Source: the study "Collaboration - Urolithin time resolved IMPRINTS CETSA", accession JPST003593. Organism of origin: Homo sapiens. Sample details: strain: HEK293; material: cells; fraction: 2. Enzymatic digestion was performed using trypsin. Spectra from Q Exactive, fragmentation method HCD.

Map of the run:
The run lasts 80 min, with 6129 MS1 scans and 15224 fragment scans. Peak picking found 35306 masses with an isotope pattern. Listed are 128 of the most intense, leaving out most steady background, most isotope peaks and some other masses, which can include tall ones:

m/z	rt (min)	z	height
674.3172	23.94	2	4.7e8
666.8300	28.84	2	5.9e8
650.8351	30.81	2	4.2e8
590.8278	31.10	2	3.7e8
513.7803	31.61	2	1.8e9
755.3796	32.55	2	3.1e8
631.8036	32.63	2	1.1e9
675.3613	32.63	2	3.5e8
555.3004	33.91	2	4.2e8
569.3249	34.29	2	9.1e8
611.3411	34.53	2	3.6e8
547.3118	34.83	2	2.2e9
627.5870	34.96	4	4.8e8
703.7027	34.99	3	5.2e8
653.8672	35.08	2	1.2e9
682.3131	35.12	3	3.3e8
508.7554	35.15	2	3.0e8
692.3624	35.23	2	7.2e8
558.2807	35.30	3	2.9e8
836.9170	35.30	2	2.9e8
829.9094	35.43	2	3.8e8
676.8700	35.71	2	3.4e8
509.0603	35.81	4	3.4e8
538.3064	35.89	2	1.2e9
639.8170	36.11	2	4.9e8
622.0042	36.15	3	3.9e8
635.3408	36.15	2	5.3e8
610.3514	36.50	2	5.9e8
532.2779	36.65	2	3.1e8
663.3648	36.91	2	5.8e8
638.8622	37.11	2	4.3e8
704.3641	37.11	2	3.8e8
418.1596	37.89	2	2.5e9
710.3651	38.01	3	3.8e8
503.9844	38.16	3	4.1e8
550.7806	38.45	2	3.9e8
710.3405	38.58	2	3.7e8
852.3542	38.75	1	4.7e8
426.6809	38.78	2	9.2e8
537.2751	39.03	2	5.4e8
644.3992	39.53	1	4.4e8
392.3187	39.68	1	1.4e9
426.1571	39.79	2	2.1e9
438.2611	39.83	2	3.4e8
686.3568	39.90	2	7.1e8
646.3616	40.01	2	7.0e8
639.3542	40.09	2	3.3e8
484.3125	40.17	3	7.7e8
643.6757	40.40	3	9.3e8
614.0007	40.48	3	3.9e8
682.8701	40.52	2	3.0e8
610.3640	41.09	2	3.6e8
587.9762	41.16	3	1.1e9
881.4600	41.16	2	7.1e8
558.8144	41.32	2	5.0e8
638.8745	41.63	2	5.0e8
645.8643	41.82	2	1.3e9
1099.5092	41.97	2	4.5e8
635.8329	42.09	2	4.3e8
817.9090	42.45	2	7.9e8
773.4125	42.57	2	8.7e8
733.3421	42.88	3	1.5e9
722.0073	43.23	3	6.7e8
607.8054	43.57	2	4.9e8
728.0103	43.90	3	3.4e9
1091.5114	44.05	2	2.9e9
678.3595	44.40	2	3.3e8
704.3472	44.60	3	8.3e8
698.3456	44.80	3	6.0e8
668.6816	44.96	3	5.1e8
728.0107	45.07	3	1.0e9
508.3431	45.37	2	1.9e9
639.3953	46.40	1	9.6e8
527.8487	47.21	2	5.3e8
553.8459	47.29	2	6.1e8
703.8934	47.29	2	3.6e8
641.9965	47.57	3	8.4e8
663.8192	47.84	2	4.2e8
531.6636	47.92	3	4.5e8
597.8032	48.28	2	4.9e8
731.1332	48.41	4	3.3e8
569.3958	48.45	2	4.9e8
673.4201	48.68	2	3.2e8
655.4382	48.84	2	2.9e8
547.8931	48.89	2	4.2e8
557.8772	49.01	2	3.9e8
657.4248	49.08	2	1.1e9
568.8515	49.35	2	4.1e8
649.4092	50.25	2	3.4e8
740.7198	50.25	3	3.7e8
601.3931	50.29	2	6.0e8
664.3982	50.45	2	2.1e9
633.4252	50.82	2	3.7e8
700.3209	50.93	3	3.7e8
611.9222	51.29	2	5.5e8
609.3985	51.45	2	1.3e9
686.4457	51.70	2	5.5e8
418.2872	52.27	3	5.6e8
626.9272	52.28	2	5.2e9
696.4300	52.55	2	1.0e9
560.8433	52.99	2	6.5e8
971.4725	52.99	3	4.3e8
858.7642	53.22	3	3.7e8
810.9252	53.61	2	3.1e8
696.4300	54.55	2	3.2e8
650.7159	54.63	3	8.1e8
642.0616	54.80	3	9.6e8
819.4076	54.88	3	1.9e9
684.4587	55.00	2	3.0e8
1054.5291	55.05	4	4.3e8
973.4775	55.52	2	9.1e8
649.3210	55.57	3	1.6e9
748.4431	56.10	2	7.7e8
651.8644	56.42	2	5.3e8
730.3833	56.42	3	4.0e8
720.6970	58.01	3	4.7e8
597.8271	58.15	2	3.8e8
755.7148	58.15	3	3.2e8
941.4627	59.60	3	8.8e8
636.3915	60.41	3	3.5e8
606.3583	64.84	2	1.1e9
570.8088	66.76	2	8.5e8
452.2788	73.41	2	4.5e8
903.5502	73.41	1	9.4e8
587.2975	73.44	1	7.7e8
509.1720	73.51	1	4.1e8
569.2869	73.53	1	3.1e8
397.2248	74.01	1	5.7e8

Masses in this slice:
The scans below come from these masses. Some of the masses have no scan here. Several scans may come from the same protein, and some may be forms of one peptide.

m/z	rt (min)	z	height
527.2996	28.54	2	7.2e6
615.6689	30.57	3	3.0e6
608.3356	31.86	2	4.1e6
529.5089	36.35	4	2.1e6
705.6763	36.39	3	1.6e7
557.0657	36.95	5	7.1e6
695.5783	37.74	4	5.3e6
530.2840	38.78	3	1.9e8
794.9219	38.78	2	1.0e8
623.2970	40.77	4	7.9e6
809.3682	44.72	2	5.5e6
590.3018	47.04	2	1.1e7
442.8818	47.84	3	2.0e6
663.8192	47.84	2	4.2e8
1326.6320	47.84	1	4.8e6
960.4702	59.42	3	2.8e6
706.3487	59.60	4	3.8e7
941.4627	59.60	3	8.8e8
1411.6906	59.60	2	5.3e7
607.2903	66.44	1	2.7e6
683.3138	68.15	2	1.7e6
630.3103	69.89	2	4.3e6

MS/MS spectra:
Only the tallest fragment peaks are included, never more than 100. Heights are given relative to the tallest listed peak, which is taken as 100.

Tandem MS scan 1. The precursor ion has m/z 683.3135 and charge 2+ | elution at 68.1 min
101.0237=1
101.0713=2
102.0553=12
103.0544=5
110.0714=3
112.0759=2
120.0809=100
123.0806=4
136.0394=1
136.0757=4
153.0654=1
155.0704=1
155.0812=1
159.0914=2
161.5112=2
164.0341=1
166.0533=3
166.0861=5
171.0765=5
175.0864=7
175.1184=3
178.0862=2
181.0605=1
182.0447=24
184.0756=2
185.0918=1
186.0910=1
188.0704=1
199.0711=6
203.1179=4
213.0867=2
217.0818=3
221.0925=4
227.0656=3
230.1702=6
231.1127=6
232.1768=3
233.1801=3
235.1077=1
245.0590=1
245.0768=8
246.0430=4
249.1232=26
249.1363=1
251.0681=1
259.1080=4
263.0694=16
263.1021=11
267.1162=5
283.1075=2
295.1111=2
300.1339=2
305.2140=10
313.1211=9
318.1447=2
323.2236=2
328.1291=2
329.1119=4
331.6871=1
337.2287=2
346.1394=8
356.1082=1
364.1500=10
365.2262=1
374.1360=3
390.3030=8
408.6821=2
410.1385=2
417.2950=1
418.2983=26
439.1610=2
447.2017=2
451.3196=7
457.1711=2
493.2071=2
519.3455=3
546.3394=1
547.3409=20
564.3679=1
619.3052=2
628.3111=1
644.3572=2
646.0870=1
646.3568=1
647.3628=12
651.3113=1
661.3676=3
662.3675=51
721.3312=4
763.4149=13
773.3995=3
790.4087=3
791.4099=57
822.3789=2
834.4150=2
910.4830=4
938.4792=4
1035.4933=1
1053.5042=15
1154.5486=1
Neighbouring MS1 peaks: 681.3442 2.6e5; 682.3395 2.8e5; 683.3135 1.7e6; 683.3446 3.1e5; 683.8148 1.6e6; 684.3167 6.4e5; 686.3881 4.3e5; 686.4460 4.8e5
Fragment assignments:
- y1 +F, 166.0861
- y2 +M[+15.9949], 313.1211
- b1 +[+304.2071]-L, 418.2983
- b2 +E, 547.3409
- b3 +D, 662.3675
- b4 +E, 791.4099
- b5 +F, 938.4792
- b6 +D, 1053.5042
- y2-CH4SO, 249.1232
- y2-H2O, 295.1111
- y3-CH4SO, 364.1500
- y3-H2O, 410.1385
- b3-H2O, 644.3572
- b4-H2O, 773.3995
- b6-H2O, 1035.4933
- a1, 390.3030
- a2, 519.3455
- a4, 763.4149
- a5, 910.4830
- parent-CH4SO^2+, 651.3113
- int. ED-CO, 217.0818
- int. ED-H2O, 227.0656
- int. FD-CO, 235.1077
- int. ED, 245.0768
- int. DM[+15.9949], 263.0694
- int. FD, 263.1021
- imm(E), 102.0553
- imm(F), 120.0809
- intact tag, 305.2140
Likeliest peptide: [+304.2071]-LEDEFDM[+15.9949]F [very strong, 99%]

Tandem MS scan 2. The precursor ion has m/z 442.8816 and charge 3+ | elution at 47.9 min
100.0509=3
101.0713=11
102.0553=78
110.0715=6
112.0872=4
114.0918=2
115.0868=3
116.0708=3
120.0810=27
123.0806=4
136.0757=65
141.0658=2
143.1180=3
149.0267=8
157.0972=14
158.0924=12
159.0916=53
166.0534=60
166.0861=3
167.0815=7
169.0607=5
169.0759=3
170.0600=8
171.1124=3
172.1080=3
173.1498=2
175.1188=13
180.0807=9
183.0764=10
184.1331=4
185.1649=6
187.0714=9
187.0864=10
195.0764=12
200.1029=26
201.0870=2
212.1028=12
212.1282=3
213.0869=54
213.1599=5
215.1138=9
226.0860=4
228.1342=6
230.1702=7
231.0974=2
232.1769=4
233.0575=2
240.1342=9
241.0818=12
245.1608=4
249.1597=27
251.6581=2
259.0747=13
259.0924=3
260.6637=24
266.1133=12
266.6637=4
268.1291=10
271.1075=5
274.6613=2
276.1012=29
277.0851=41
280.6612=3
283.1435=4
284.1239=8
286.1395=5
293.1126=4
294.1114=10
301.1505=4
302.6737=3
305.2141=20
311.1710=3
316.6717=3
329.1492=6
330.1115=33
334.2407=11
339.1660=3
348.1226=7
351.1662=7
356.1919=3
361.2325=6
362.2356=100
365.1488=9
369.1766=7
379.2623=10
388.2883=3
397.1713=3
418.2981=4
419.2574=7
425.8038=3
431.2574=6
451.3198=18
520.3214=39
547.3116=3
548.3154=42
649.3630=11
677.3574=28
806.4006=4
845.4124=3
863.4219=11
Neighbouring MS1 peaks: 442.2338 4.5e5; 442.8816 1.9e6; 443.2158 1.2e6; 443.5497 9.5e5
Fragment assignments:
- y1 +M[+15.9949], 166.0534
- y2 +Q, 294.1114
- y3 +A, 365.1488
- b1 +[+304.2071]-G, 362.2356
- b2 +W, 548.3154
- b3 +E, 677.3574
- b4 +E, 806.4006
- b5 +G, 863.4219
- y2-H2O, 276.1012
- y2-NH3, 277.0851
- y3-CH4SO, 301.1505
- y3-NH3, 348.1226
- b5-H2O, 845.4124
- a1, 334.2407
- a2, 520.3214
- a3, 649.3630
- int. GVA, 228.1342
- int. EGV-H2O, 268.1291
- int. EGV, 286.1395
- int. GVAQ, 356.1919
- imm(Q), 101.0713
- imm(E), 102.0553
- imm(W), 159.0916
- intact tag, 305.2141
Likeliest peptide: [+304.2071]-GWEEGVAQM[+15.9949] [very strong, 99%]

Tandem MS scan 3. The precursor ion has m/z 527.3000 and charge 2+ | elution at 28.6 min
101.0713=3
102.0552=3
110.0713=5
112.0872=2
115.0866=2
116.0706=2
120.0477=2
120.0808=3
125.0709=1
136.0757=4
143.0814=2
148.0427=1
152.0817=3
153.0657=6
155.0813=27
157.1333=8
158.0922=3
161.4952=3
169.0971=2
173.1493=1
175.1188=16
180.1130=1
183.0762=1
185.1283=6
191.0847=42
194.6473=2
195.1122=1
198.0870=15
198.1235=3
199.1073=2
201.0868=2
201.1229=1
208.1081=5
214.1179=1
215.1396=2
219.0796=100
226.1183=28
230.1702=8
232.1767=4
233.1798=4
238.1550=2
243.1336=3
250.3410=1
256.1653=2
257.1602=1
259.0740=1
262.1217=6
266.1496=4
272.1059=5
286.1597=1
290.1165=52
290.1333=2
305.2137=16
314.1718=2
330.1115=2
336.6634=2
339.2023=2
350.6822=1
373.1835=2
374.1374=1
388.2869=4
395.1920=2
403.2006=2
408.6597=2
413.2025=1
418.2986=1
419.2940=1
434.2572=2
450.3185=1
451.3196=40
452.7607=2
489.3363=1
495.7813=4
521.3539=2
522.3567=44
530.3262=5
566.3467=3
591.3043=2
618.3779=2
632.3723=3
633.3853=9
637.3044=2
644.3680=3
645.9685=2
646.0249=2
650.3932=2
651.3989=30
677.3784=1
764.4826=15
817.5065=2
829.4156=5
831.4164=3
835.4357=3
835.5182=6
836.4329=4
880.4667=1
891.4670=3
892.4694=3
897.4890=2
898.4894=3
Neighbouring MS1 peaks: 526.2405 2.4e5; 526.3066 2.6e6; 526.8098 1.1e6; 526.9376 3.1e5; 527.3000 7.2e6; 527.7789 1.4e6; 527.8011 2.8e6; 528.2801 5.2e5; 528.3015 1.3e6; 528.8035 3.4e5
Fragment assignments:
- y1 +K[+304.2071], 451.3196
- y2 +A, 522.3567
- y3 +E, 651.3989
- y4 +L, 764.4826
- y5 +A, 835.5182
- b2 +M[+15.9949]A, 219.0796
- b3 +A, 290.1165
- b4 +L, 403.2006
- y3-H2O, 633.3853
- y5-H2O, 817.5065
- b2-CH4SO, 155.0813
- b3-CH4SO, 226.1183
- b3-H2O, 272.1059
- b4-CH4SO, 339.2023
- a1, 120.0477
- a2, 191.0847
- a3, 262.1217
- int. AA-CO, 115.0866
- int. AA, 143.0814
- int. AL-CO, 157.1333
- int. EA-H2O, 183.0762
- int. AL, 185.1283
- int. EA, 201.0868
- int. LE-CO, 215.1396
- int. LE, 243.1336
- int. AAL, 256.1653
- int. ALE, 314.1718
- imm(E), 102.0552
- intact tag, 305.2137
Likeliest peptide: M[+15.9949]AALEAK[+304.2071] [very strong, 98%]

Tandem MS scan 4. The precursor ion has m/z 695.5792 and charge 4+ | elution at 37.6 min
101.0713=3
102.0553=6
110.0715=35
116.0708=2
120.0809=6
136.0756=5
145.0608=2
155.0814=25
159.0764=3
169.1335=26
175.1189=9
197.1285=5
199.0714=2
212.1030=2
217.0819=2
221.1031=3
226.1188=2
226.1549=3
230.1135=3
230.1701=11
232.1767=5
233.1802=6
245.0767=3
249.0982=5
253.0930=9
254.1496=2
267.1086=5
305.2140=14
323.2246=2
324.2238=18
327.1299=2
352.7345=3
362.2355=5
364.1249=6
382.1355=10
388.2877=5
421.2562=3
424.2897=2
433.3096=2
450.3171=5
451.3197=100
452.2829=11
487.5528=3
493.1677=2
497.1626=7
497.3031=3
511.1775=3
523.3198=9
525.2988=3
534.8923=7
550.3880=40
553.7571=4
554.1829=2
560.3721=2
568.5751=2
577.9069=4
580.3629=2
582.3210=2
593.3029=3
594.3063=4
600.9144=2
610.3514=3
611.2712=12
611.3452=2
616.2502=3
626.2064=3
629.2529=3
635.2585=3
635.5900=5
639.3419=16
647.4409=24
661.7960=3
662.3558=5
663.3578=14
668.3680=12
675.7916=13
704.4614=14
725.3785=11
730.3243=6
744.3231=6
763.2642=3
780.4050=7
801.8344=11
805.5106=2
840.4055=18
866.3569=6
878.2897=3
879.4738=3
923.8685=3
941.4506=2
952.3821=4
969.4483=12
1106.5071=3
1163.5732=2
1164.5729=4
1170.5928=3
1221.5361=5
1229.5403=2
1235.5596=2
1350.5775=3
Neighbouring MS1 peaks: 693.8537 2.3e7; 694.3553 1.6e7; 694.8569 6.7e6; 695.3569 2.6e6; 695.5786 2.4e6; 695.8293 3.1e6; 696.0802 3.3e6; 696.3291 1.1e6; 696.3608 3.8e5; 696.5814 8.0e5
Fragment assignments:
- y1 +K[+304.2071], 451.3197
- y2 +V, 550.3880
- y3 +P, 647.4409
- y3^2+, 324.2238
- y4 +G, 704.4614
- y4^2+, 352.7345
- y5 +T, 805.5106
- b1 +[+304.2071]-F, 452.2829
- b2 +A, 523.3198
- b3 +S, 610.3514
- b4 +D, 725.3785
- b5 +D, 840.4055
- b6 +E, 969.4483
- b7 +H, 1106.5071
- b7^2+, 553.7571
- b8 +D, 1221.5361
- b8^2+, 611.2712
- b9 +E, 1350.5775
- b9^2+, 675.7916
- b10^2+ +H, 744.3231
- b11^2+ +D, 801.8344
- b11^3+, 534.8923
- b12^2+ +E, 866.3569
- b12^3+, 577.9069
- b13^2+ +N[+0.9840], 923.8685
- b13^3+, 616.2502
- b14^2+ +G, 952.3821
- b14^3+, 635.2585
- y1-H2O, 433.3096
- a1, 424.2897
- a6, 941.4506
- int. GP, 155.0814
- int. AS, 159.0764
- int. PV-CO, 169.1335
- int. PV, 197.1285
- int. GAT-H2O, 212.1030
- int. DE-CO, 217.0819
- int. GAT, 230.1135
- int. DE, 245.0767
- int. EH-H2O, 249.0982
- int. HD, 253.0930
- int. GPV, 254.1496
- int. EH, 267.1086
- int. DEH-H2O, 364.1249
- int. DEH, 382.1355
- int. DDEH, 497.1626
- int. EHDE, 511.1775
- imm(E), 102.0553
- imm(H), 110.0715
- imm(F), 120.0809
- intact tag, 305.2140
- b14^3+ iso1, 635.5900
Likeliest peptide: [+304.2071]-FASDDEHDEHDEN[+0.9840]GATGPVK[+304.2071] [strong, 90%]

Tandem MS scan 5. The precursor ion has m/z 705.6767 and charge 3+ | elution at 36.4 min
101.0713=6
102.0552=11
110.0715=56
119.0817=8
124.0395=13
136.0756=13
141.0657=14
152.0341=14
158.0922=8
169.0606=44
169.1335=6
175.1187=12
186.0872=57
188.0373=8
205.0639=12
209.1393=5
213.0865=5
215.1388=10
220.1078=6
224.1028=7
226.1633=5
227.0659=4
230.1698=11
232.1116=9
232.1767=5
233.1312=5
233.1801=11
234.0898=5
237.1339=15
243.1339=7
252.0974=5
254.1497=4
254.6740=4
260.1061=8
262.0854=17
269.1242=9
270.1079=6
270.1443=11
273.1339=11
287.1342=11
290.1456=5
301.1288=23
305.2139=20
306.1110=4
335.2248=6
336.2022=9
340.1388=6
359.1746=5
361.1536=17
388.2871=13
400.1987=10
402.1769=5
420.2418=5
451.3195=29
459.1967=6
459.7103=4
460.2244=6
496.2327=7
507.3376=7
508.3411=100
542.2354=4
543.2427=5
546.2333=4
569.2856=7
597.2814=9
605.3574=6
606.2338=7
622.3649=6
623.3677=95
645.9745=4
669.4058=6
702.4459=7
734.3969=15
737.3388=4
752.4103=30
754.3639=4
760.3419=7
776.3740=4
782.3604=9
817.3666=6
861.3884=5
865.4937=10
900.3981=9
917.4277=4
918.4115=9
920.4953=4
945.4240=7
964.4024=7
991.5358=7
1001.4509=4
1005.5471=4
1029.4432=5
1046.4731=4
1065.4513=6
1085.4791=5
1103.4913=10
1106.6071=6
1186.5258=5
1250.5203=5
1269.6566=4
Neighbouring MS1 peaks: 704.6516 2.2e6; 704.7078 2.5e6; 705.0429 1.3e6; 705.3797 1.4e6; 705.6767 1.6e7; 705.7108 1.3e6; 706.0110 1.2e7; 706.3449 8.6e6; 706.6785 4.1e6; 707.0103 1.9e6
Fragment assignments:
- y1 +K[+304.2071], 451.3195
- y1^2+, 226.1633
- y2 +G, 508.3411
- y2^2+, 254.6740
- y3 +D, 623.3677
- y4 +E, 752.4103
- y5 +L, 865.4937
- b2 +GQ, 186.0872
- b3 +T, 287.1342
- b5 +C[+57.0215]V, 546.2333
- b7 +VH, 782.3604
- b8 +Y, 945.4240
- b9 +T, 1046.4731
- b10 +G, 1103.4913
- b11 +M[+15.9949], 1250.5203
- y3-H2O, 605.3574
- y4-H2O, 734.3969
- y7-CH4SO, 1005.5471
- y8-CH4SO, 1106.6071
- y9-CH4SO, 1269.6566
- b2-NH3, 169.0606
- b3-H2O, 269.1242
- b3-NH3, 270.1079
- b9-NH3, 1029.4432
- b10-H2O, 1085.4791
- b10-H2O^2+, 543.2427
- b11-CH4SO, 1186.5258
- a2, 158.0922
- a7, 754.3639
- a8, 917.4277
- int. GM[+15.9949], 205.0639
- int. VH-CO, 209.1393
- int. LE-CO, 215.1388
- int. C[+57.0215]V-CO, 232.1116
- int. TC[+57.0215]-CO, 234.0898
- int. VH, 237.1339
- int. LE, 243.1339
- int. C[+57.0215]V, 260.1061
- int. TC[+57.0215], 262.0854
- int. HY-CO, 273.1339
- int. HY, 301.1288
- int. TGM[+15.9949], 306.1110
- int. VVH, 336.2022
- int. C[+57.0215]VV, 359.1746
- int. TC[+57.0215]V, 361.1536
- int. VHY, 400.1987
- int. HYT, 402.1769
- int. HYTG, 459.1967
- int. TC[+57.0215]VV, 460.2244
- int. C[+57.0215]VVH, 496.2327
- imm(Q), 101.0713
- imm(E), 102.0552
- imm(H), 110.0715
- imm(Y), 136.0756
- intact tag, 305.2139
Likeliest peptide: GQTC[+57.0215]VVHYTGM[+15.9949]LEDGK[+304.2071] [very strong, 99%]

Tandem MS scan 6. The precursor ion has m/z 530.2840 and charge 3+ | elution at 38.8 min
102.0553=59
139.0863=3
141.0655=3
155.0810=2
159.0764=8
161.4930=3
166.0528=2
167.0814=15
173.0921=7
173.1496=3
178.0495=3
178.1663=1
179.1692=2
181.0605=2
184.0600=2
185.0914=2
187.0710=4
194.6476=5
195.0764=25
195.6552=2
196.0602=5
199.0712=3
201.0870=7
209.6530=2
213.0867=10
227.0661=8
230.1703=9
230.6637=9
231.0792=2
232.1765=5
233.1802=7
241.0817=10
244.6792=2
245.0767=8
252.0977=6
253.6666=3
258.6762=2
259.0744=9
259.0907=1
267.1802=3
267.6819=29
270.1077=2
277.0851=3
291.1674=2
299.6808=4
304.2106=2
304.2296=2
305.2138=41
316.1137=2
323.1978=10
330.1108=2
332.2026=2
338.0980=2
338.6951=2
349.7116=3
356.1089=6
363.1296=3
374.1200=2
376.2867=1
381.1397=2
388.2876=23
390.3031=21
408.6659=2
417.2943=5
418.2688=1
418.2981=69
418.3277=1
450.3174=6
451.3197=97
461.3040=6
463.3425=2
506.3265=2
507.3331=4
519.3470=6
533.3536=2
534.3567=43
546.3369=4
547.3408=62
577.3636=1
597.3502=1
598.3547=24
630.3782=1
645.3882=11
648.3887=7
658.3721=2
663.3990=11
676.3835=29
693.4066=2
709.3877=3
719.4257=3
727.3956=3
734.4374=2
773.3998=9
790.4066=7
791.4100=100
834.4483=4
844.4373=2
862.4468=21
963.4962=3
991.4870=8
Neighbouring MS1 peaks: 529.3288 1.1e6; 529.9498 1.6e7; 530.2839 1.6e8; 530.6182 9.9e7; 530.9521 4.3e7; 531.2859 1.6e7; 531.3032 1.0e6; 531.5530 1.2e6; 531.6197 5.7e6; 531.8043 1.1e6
Fragment assignments:
- y1 +K[+304.2071], 451.3197
- y2 +M[+15.9949], 598.3547
- y2^2+, 299.6808
- y3 +E, 727.3956
- b1 +[+304.2071]-L, 418.2981
- b2 +E, 547.3408
- b3 +E, 676.3835
- b4 +D, 791.4100
- b5 +A, 862.4468
- b6 +E, 991.4870
- y2-CH4SO, 534.3567
- y2-CH4SO^2+, 267.6819
- y2-NH3^2+, 291.1674
- y3-CH4SO, 663.3990
- y3-H2O, 709.3877
- y4-CH4SO, 734.4374
- b3-H2O, 658.3721
- b4-H2O, 773.3998
- b5-H2O, 844.4373
- a1, 390.3031
- a2, 519.3470
- a3, 648.3887
- a5, 834.4483
- a6, 963.4962
- int. DA-CO, 159.0764
- int. AE-CO, 173.0921
- int. DA, 187.0710
- int. AE, 201.0870
- int. ED-H2O, 227.0661
- int. EE-H2O, 241.0817
- int. ED, 245.0767
- int. EM[+15.9949]-H2O, 259.0744
- int. EE, 259.0907
- int. EM[+15.9949], 277.0851
- int. EDA, 316.1137
- int. EED-H2O, 356.1089
- int. EED, 374.1200
- imm(E), 102.0553
- intact tag, 305.2138
Likeliest peptide: [+304.2071]-LEEDAEM[+15.9949]K[+304.2071] [very strong, 99%]

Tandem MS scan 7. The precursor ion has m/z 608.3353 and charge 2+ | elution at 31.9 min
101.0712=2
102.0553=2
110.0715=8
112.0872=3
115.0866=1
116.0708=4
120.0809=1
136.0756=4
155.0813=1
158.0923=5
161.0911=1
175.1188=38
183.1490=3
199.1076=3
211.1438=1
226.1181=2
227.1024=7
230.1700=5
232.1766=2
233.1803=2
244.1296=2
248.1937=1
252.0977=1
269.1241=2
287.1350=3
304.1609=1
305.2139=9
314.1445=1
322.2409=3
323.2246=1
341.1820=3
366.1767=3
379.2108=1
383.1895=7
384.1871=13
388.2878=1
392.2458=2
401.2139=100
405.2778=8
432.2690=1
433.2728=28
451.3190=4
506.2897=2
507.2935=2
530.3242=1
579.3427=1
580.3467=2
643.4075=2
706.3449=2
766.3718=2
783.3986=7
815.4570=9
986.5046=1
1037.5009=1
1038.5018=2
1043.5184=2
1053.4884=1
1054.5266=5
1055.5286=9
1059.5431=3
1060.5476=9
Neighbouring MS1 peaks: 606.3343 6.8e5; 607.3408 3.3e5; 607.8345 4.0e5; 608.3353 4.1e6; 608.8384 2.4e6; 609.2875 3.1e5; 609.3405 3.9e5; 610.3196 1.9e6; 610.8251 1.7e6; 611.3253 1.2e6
Fragment assignments:
- y1 +R, 175.1188
- y2 +E, 304.1609
- y3 +P, 401.2139
- y5^2+ +GD, 287.1350
- y7 +PL, 783.3986
- b1 +[+304.2071]-Q, 433.2728
- b2 +P, 530.3242
- b3 +L, 643.4075
- b5 +GD, 815.4570
- y1-NH3, 158.0923
- y3-NH3, 384.1871
- y7-NH3, 766.3718
- a1, 405.2778
- int. PL-CO, 183.1490
- int. PE-CO, 199.1076
- int. PL, 211.1438
- int. PE, 227.1024
- int. PLGD, 383.1895
- imm(Q), 101.0712
- imm(E), 102.0553
- imm(R-NH3), 112.0872
- intact tag, 305.2139
Likeliest peptide: [+304.2071]-QPLGDPER [very strong, 98%]

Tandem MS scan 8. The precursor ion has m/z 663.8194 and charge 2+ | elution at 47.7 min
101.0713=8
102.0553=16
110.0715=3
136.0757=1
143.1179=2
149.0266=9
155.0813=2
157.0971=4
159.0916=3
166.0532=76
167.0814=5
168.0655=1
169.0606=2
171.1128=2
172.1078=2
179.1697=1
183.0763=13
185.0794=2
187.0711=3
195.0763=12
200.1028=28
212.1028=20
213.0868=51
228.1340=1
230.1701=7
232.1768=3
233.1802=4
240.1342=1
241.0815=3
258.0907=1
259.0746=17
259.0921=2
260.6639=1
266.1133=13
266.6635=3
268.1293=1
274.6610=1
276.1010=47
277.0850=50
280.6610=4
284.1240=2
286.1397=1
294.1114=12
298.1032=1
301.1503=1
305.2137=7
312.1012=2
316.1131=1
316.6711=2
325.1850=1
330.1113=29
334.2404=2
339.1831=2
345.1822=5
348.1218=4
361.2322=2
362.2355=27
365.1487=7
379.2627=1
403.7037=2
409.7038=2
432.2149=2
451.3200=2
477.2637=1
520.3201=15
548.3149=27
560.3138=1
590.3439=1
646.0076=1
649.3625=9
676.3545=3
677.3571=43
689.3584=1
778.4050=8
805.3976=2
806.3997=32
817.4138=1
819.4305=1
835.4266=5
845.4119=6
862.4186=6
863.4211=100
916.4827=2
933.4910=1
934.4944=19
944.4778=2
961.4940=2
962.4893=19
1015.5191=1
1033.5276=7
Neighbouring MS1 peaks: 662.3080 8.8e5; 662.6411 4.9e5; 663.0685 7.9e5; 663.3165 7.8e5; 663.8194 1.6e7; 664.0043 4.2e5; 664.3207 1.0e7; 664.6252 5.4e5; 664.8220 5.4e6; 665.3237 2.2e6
Same neutral mass as scan 2, in a different charge state and at about the same time. Recurring here: scan 2's b1, b2, b3, b4, b5, y1, y2 and y3.
Fragment assignments:
- y1 +M[+15.9949], 166.0532
- y2 +Q, 294.1114
- y3 +A, 365.1487
- b1 +[+304.2071]-G, 362.2355
- b2 +W, 548.3149
- b3 +E, 677.3571
- b4 +E, 806.3997
- b5 +G, 863.4211
- b6 +V, 962.4893
- b7 +A, 1033.5276
- y2-H2O, 276.1010
- y2-NH3, 277.0850
- y3-CH4SO, 301.1503
- y3-NH3, 348.1218
- b5-H2O, 845.4119
- b6-H2O, 944.4778
- b7-H2O, 1015.5191
- a1, 334.2404
- a2, 520.3201
- a3, 649.3625
- a4, 778.4050
- a5, 835.4266
- a6, 934.4944
- int. VA-CO, 143.1179
- int. GV, 157.0971
- int. EG-H2O, 169.0606
- int. VA, 171.1128
- int. AQ-CO, 172.1078
- int. EG, 187.0711
- int. AQ, 200.1028
- int. GVA, 228.1340
- int. EE-H2O, 241.0815
- int. EE, 259.0921
- int. EGV-H2O, 268.1293
- int. EGV, 286.1397
- int. EEG-H2O, 298.1032
- int. EEG, 316.1131
- imm(Q), 101.0713
- imm(E), 102.0553
- imm(W), 159.0916
- intact tag, 305.2137
Likeliest peptide: [+304.2071]-GWEEGVAQM[+15.9949] [very strong, 99%]

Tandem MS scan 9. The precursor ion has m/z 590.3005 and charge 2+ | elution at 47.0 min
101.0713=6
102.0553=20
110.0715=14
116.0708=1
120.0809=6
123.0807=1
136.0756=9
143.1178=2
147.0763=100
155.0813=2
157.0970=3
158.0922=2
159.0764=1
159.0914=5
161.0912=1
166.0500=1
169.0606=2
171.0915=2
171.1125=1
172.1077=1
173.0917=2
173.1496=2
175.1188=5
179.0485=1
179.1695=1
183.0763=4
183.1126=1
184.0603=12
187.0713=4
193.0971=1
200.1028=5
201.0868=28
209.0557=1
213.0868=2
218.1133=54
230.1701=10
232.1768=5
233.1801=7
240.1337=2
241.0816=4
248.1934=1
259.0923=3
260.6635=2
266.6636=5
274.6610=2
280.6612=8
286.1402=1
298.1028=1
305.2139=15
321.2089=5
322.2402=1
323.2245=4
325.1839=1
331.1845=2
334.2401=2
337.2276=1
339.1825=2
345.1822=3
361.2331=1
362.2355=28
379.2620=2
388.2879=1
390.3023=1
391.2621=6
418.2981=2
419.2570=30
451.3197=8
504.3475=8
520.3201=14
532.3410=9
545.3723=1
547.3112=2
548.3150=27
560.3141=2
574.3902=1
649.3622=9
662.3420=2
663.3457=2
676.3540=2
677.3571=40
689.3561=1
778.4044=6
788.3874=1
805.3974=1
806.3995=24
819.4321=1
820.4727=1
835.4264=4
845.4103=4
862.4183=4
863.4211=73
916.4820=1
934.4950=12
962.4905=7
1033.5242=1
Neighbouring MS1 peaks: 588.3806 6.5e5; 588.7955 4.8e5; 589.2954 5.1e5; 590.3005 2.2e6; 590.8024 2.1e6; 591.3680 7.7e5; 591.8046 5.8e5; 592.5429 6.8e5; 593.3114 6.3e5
Compared with scan 2, this peptide measures about 147.04 Da lighter. The peaks in common include that scan's b1, b2, b3, b4 and b5. Moved by the same mass: that scan's y2 to 147.0763 (y1 here), y3 to 218.1133 (y2 here).
Fragment assignments:
- y1 +Q, 147.0763
- y2 +A, 218.1133
- b1 +[+304.2071]-G, 362.2355
- b2 +W, 548.3150
- b3 +E, 677.3571
- b4 +E, 806.3995
- b5 +G, 863.4211
- b6 +V, 962.4905
- b7 +A, 1033.5242
- y2-H2O, 200.1028
- y2-NH3, 201.0868
- b4-H2O, 788.3874
- b5-H2O, 845.4103
- a1, 334.2401
- a2, 520.3201
- a3, 649.3622
- a4, 778.4044
- a5, 835.4264
- a6, 934.4950
- int. VA-CO, 143.1178
- int. GV, 157.0970
- int. EG-CO, 159.0764
- int. EG-H2O, 169.0606
- int. VA, 171.1125
- int. EG, 187.0713
- int. EE-H2O, 241.0816
- int. EE, 259.0923
- int. EGV, 286.1402
- imm(Q), 101.0713
- imm(E), 102.0553
- imm(W), 159.0914
- intact tag, 305.2139
Likeliest peptide: [+304.2071]-GWEEGVAQ [very strong, 99%]

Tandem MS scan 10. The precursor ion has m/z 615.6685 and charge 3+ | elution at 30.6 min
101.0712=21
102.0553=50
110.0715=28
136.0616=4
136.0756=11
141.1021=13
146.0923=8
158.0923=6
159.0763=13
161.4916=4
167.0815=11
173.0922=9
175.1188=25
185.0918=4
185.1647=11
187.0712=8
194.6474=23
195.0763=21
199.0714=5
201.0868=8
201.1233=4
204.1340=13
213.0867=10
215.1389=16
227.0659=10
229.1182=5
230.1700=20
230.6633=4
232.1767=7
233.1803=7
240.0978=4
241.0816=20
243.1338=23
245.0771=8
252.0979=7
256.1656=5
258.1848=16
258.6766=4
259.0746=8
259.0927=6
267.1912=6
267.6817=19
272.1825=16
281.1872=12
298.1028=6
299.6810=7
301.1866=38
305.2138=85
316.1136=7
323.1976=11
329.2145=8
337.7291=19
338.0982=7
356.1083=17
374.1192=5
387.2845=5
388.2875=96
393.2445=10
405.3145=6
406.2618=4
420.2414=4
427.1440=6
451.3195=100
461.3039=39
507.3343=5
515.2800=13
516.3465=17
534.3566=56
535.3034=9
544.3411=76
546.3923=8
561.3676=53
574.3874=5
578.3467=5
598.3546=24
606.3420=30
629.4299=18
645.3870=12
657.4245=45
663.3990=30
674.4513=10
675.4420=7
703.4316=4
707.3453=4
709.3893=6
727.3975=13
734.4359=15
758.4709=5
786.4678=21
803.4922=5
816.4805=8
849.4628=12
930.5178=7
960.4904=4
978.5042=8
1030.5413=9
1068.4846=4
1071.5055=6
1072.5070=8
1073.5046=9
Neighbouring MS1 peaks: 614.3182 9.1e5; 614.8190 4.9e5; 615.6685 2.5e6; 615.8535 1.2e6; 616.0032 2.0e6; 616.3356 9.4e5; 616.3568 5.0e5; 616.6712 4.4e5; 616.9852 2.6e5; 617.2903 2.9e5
Compared with scan 6, this peptide measures about 256.15 Da heavier. Shared peaks include that scan's y1, y2, y2^2+ and y3. Shifted by that mass: that scan's b1 to 674.4513 (b3 here), b2 to 803.4922 (b4 here).
Fragment assignments:
- y1 +K[+304.2071], 451.3195
- y2 +M[+15.9949], 598.3546
- y2^2+, 299.6810
- y3 +E, 727.3975
- b2 +QK[+304.2071], 561.3676
- b2^2+, 281.1872
- b3 +L, 674.4513
- b3^2+, 337.7291
- b4 +E, 803.4922
- y2-CH4SO, 534.3566
- y2-CH4SO^2+, 267.6817
- y3-CH4SO, 663.3990
- y3-H2O, 709.3893
- y4-CH4SO, 734.4359
- y5-CH4SO, 849.4628
- y6-CH4SO, 978.5042
- b2-NH3, 544.3411
- b2-H2O^2+, 272.1825
- b3-NH3, 657.4245
- b3-NH3^2+, 329.2145
- b4-NH3, 786.4678
- b4-H2O^2+, 393.2445
- b6-NH3, 1030.5413
- b6-H2O^2+, 515.2800
- a1, 101.0712
- int. EDA-H2O, 298.1028
- int. EDA, 316.1136
- int. EED-H2O, 356.1083
- int. EED, 374.1192
- imm(E), 102.0553
- intact tag, 305.2138
Likeliest peptide: QK[+304.2071]LEEDAEM[+15.9949]K[+304.2071] [very strong, 99%]

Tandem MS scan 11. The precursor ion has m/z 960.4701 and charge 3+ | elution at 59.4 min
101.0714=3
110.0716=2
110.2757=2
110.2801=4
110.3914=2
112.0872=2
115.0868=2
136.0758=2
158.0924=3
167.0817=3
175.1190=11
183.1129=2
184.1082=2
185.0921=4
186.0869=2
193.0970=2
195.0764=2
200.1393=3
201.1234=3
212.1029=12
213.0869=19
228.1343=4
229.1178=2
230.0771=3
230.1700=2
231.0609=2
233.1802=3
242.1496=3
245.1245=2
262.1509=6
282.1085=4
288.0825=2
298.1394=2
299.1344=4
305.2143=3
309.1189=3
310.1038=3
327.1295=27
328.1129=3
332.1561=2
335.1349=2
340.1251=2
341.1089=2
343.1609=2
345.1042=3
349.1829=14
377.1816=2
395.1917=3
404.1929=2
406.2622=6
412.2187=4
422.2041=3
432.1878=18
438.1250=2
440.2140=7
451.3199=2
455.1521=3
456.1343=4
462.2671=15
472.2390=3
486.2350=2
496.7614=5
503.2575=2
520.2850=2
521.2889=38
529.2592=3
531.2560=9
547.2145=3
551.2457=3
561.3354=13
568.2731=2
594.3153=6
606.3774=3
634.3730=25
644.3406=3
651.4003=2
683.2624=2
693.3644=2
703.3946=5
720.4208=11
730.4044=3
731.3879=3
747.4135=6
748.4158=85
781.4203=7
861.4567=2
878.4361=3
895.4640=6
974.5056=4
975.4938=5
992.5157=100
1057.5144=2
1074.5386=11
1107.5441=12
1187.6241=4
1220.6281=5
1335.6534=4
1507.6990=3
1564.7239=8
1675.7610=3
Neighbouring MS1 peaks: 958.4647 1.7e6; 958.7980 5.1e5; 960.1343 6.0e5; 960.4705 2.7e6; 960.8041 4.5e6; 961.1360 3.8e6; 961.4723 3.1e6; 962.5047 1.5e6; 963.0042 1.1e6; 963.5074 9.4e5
Fragment assignments: no assignments
Likeliest peptide: unknown

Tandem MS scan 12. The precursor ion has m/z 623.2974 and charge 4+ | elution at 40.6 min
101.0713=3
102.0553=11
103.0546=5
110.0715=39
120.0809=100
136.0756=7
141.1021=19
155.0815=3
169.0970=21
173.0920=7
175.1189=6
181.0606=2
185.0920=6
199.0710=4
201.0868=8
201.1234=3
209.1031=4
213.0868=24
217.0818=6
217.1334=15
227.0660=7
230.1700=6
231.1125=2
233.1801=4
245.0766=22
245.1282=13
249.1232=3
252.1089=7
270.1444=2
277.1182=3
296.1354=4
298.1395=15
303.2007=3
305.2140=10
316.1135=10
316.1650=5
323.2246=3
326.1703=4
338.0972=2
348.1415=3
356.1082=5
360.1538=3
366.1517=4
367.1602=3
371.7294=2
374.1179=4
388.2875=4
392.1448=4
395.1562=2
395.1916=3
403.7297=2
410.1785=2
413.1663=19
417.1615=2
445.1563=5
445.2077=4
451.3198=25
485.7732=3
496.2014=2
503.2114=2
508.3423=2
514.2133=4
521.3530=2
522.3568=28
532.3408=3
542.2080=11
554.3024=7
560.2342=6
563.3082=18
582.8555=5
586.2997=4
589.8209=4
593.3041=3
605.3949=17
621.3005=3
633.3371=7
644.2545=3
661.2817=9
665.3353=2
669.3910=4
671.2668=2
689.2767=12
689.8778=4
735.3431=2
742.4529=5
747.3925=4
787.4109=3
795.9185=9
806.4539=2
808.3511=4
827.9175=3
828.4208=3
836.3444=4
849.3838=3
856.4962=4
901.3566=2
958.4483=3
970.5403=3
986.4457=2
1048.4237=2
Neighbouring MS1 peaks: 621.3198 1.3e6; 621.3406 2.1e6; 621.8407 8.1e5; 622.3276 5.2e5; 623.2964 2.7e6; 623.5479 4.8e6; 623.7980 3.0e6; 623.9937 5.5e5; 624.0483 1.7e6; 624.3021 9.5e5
Fragment assignments:
- y1 +K[+304.2071], 451.3198
- y2 +A, 522.3568
- y3 +M[+15.9949], 669.3910
- y4 +H, 806.4539
- y4^2+, 403.7297
- y7^2+ +HNN, 586.2997
- y9^2+ +SA, 665.3353
- y12^2+ +PDL, 827.9175
- b2 +FP, 245.1282
- b3 +A, 316.1650
- b4 +E, 445.2077
- b5 +D, 560.2342
- b6 +E, 689.2767
- b7 +F, 836.3444
- b9 +PD, 1048.4237
- y3-CH4SO, 605.3949
- y4-CH4SO, 742.4529
- y4-CH4SO^2+, 371.7294
- y5-CH4SO, 856.4962
- y6-CH4SO, 970.5403
- y7-CH4SO^2+, 554.3024
- y9-CH4SO^2+, 633.3371
- y12-CH4SO^2+, 795.9185
- b6-H2O, 671.2668
- a2, 217.1334
- a6, 661.2817
- a7, 808.3511
- int. SAH, 296.1354
- int. PAE, 298.1395
- int. AED, 316.1135
- int. PDL, 326.1703
- int. EDE-H2O, 356.1082
- int. FPD, 360.1538
- int. HNN, 366.1517
- int. EDE, 374.1179
- int. DEF, 392.1448
- int. SAHN, 410.1785
- int. PAED, 413.1663
- int. AEDE, 445.1563
- int. HNNH, 503.2114
- int. PAEDE, 542.2080
- int. PDLSAH, 621.3005
- imm(E), 102.0553
- imm(H), 110.0715
- imm(F), 120.0809
- intact tag, 305.2140
- y12^2+ iso1, 828.4208
Likeliest peptide: FPAEDEFPDLSAHNNHM[+15.9949]AK[+304.2071] [very strong, 99%]

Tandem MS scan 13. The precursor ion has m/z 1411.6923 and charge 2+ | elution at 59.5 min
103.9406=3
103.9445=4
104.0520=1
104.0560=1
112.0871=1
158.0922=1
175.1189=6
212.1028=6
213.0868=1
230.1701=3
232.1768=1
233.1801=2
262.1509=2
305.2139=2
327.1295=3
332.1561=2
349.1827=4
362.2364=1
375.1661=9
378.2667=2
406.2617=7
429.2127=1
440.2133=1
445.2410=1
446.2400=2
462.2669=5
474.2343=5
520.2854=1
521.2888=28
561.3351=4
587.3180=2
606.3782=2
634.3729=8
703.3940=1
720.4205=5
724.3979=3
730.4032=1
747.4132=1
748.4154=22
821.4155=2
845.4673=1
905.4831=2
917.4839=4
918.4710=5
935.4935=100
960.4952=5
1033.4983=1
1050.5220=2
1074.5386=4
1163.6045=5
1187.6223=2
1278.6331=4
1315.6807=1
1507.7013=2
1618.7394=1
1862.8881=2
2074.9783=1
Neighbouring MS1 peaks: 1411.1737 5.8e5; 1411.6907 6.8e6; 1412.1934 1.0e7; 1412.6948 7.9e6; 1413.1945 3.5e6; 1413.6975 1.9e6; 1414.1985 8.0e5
Fragment assignments:
- y1 +R, 175.1189
- y2 +S, 262.1509
- y3 +S, 349.1827
- y4 +L, 462.2669
- y5 +V, 561.3351
- y6 +Y, 724.3979
- y8 +PN, 935.4935
- y9 +D, 1050.5220
- y10 +L, 1163.6045
- y11 +D, 1278.6331
- y14 +GGD, 1507.7013
- y17 +NLQ, 1862.8881
- y19 +PD, 2074.9783
- b1 +[+304.2071]-T, 406.2617
- b2 +D, 521.2888
- b3 +L, 634.3729
- b4 +N, 748.4154
- b5 +P, 845.4673
- b6 +D, 960.4952
- b7 +N, 1074.5386
- b8 +L, 1187.6223
- b9 +Q, 1315.6807
- y1-NH3, 158.0922
- y3-NH3, 332.1561
- y4-NH3, 445.2410
- y7-NH3, 821.4155
- y8-H2O, 917.4839
- y8-NH3, 918.4710
- y9-NH3, 1033.4983
- y15-NH3, 1618.7394
- b4-H2O, 730.4032
- a1, 378.2667
- a3, 606.3782
- a4, 720.4205
- int. NP, 212.1028
- int. PD, 213.0868
- int. NPD, 327.1295
- int. PNY, 375.1661
- int. DLNP, 440.2133
- int. PNYV, 474.2343
- int. PNYVL, 587.3180
- imm(R-NH3), 112.0871
- intact tag, 305.2139
Likeliest peptide: [+304.2071]-TDLNPDNLQGGDDLDPNYVLSSR [very strong, 99%]

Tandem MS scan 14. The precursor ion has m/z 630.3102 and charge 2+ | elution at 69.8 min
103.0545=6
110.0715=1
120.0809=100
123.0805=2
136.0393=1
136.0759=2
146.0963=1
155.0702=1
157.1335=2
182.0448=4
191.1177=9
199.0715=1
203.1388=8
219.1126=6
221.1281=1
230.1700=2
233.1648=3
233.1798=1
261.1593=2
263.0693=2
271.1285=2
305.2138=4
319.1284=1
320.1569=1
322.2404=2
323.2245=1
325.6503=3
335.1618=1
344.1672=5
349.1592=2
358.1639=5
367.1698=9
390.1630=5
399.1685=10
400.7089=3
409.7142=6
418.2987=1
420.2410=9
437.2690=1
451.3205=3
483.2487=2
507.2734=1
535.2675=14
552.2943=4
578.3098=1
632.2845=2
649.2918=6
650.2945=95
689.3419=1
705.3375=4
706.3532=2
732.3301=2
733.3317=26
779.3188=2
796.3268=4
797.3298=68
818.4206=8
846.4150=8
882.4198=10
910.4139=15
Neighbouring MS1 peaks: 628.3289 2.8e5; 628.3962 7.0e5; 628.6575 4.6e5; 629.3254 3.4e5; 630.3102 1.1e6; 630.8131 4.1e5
Fragment assignments:
- y2 +AL, 203.1388
- b1 +[+304.2071]-D, 420.2410
- b2 +D, 535.2675
- b3 +D, 650.2945
- b4 +M[+15.9949], 797.3298
- b5 +L, 910.4139
- b3-H2O, 632.2845
- b4-CH4SO, 733.3317
- b4-H2O, 779.3188
- b5-CH4SO, 846.4150
- a2, 507.2734
- a5, 882.4198
- int. FA-CO, 191.1177
- int. FA, 219.1126
- int. LF-CO, 233.1648
- int. LF, 261.1593
- int. DM[+15.9949], 263.0693
- imm(F), 120.0809
- intact tag, 305.2138
Likeliest peptide: [+304.2071]-DDDM[+15.9949]LFAL [very strong, 98%]

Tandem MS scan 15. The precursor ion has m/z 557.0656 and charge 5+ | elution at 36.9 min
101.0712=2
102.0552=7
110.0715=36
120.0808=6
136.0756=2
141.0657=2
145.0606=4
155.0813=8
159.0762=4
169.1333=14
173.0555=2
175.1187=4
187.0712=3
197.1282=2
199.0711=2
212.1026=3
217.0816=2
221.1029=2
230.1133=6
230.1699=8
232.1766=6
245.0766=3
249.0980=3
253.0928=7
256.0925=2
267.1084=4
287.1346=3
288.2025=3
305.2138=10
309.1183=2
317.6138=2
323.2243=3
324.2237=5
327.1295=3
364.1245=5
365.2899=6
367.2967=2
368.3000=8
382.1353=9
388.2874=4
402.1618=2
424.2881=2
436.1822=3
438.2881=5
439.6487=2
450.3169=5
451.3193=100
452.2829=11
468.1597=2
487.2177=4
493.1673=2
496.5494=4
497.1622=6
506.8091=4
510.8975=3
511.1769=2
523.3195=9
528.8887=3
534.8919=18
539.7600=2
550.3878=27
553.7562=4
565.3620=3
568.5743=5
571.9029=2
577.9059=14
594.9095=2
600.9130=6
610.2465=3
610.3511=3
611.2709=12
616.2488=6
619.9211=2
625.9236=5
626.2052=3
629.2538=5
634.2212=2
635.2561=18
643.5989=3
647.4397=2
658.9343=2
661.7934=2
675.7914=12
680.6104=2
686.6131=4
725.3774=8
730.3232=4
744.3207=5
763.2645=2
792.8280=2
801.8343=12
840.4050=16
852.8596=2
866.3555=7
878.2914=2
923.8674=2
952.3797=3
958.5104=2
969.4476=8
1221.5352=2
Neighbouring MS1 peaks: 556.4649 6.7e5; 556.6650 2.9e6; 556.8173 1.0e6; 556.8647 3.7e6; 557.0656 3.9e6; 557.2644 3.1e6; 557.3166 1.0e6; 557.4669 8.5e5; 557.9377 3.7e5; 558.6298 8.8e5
Fragment assignments:
- y1 +K[+304.2071], 451.3193
- y2 +V, 550.3878
- y3 +P, 647.4397
- y3^2+, 324.2237
- b1 +[+304.2071]-F, 452.2829
- b2 +A, 523.3195
- b3 +S, 610.3511
- b4 +D, 725.3774
- b5 +D, 840.4050
- b6 +E, 969.4476
- b7^2+ +H, 553.7562
- b8 +D, 1221.5352
- b8^2+, 611.2709
- b9^2+ +E, 675.7914
- b10^2+ +H, 744.3207
- b10^3+, 496.5494
- b11^2+ +D, 801.8343
- b11^3+, 534.8919
- b12^2+ +E, 866.3555
- b12^3+, 577.9059
- b13^2+ +N[+0.9840], 923.8674
- b13^3+, 616.2488
- b14^2+ +G, 952.3797
- b14^3+, 635.2561
- b15^3+ +A, 658.9343
- b11-H2O^2+, 792.8280
- a1, 424.2881
- int. AS-H2O, 141.0657
- int. N[+0.9840]G-CO, 145.0606
- int. GP, 155.0813
- int. AS, 159.0762
- int. PV-CO, 169.1333
- int. N[+0.9840]G, 173.0555
- int. PV, 197.1282
- int. GAT-H2O, 212.1026
- int. DE-CO, 217.0816
- int. GAT, 230.1133
- int. DE, 245.0766
- int. EH-H2O, 249.0980
- int. HD, 253.0928
- int. EH, 267.1084
- int. GATG, 287.1346
- int. DEH-H2O, 364.1245
- int. DEH, 382.1353
- int. DDEH, 497.1622
- int. EHDE, 511.1769
- imm(E), 102.0552
- imm(H), 110.0715
- imm(F), 120.0808
- intact tag, 305.2138
Likeliest peptide: [+304.2071]-FASDDEHDEHDEN[+0.9840]GATGPVK[+304.2071] with an M+2 precursor [strong, 90%]

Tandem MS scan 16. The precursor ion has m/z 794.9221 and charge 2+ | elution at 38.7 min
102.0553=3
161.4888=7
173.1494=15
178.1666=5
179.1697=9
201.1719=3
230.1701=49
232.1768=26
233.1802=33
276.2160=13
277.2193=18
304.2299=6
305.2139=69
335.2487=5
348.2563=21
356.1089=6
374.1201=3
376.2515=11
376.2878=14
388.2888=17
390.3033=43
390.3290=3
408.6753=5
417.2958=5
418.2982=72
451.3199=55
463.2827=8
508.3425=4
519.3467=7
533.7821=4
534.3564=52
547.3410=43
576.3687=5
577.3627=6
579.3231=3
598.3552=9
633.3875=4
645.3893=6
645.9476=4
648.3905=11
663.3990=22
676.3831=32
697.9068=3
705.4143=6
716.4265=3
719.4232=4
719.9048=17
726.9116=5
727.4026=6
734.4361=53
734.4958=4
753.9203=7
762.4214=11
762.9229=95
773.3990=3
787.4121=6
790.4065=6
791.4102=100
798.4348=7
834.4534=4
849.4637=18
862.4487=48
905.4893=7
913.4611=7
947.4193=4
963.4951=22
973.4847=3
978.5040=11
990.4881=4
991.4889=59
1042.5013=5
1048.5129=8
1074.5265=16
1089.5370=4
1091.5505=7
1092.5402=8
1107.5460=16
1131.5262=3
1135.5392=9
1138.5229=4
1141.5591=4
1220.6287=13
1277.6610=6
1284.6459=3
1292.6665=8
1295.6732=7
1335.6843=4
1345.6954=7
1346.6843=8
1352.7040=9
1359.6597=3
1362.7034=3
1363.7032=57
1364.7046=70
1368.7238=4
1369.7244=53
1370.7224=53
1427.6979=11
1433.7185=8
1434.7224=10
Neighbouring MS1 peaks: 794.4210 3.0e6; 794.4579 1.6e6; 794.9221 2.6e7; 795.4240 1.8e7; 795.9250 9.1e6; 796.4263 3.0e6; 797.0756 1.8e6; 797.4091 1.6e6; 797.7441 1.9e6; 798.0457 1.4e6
Same neutral mass as scan 6, in a different charge state and at about the same time. Shared peaks include scan 6's b2, b3, b4, b5, b6, y1, y2 and y3.
Fragment assignments:
- y1 +K[+304.2071], 451.3199
- y2 +M[+15.9949], 598.3552
- y3 +E, 727.4026
- y4 +A, 798.4348
- y5 +D, 913.4611
- y6 +E, 1042.5013
- b1 +[+304.2071]-L, 418.2982
- b2 +E, 547.3410
- b3 +E, 676.3831
- b4 +D, 791.4102
- b5 +A, 862.4487
- b6 +E, 991.4889
- b7 +M[+15.9949], 1138.5229
- y2-CH4SO, 534.3564
- y3-CH4SO, 663.3990
- y4-CH4SO, 734.4361
- y5-CH4SO, 849.4637
- y6-CH4SO, 978.5040
- y7-CH4SO, 1107.5460
- b4-H2O, 773.3990
- b6-H2O, 973.4847
- b7-CH4SO, 1074.5265
- a1, 390.3033
- a2, 519.3467
- a3, 648.3905
- a5, 834.4534
- a6, 963.4951
- parent-CH4SO^2+, 762.9229
- int. EED-H2O, 356.1089
- int. EED, 374.1201
- imm(E), 102.0553
- intact tag, 305.2139
Likeliest peptide: [+304.2071]-LEEDAEM[+15.9949]K[+304.2071] [very strong, 99%]

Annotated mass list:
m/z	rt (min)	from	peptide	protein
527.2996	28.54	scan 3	M[+15.9949]AALEAK[+304.2071]	SSB
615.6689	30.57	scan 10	QK[+304.2071]LEEDAEM[+15.9949]K[+304.2071]	SSB
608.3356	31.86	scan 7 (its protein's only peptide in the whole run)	[+304.2071]-QPLGDPER	DBNDD1 (rests on one peptide)
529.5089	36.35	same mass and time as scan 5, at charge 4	GQTC[+57.0215]VVHYTGM[+15.9949]LEDGK[+304.2071]	FKBP1A
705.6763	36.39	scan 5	GQTC[+57.0215]VVHYTGM[+15.9949]LEDGK[+304.2071]	FKBP1A
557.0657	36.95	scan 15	[+304.2071]-FASDDEHDEHDEN[+0.9840]GATGPVK[+304.2071] with an M+2 precursor	SSB
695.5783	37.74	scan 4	[+304.2071]-FASDDEHDEHDEN[+0.9840]GATGPVK[+304.2071]	SSB
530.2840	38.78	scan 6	[+304.2071]-LEEDAEM[+15.9949]K[+304.2071]	SSB
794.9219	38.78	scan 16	[+304.2071]-LEEDAEM[+15.9949]K[+304.2071]	SSB
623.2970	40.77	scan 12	FPAEDEFPDLSAHNNHM[+15.9949]AK[+304.2071]	CKB
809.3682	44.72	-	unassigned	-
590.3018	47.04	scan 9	[+304.2071]-GWEEGVAQ	FKBP1A
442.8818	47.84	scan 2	[+304.2071]-GWEEGVAQM[+15.9949]	FKBP1A
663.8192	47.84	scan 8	[+304.2071]-GWEEGVAQM[+15.9949]	FKBP1A
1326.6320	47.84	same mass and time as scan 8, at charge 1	[+304.2071]-GWEEGVAQM[+15.9949]	FKBP1A
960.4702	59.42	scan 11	unassigned	-
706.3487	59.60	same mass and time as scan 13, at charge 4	[+304.2071]-TDLNPDNLQGGDDLDPNYVLSSR	CKB
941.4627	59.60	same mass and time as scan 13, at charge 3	[+304.2071]-TDLNPDNLQGGDDLDPNYVLSSR	CKB
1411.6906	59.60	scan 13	[+304.2071]-TDLNPDNLQGGDDLDPNYVLSSR	CKB
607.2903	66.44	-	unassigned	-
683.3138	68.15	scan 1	[+304.2071]-LEDEFDM[+15.9949]F	TOM1
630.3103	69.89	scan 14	[+304.2071]-DDDM[+15.9949]LFAL	TOM1

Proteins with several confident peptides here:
- Scans 1 and 14: 2 peptides of Target of Myb1 membrane trafficking protein (TOM1, O60784). These scans cover residues 362-369 and 485-492 of its 492 residues.
- Scans 2, 5, 8 and 9: 3 peptides of Peptidyl-prolyl cis-trans isomerase FKBP1A (FKBP1A, P62942). These scans cover residues 20-35 and 59-67 of its 108 residues.
- Scans 3, 4, 6, 10, 15 and 16: 4 peptides of Lupus La protein (SSB, P05455). These scans cover residues 10-16, 215-224 and 364-383 of its 408 residues.
- Scans 12 and 13: 2 peptides of Creatine kinase B-type (CKB, P12277). These scans cover residues 14-32 and 108-130 of its 381 residues.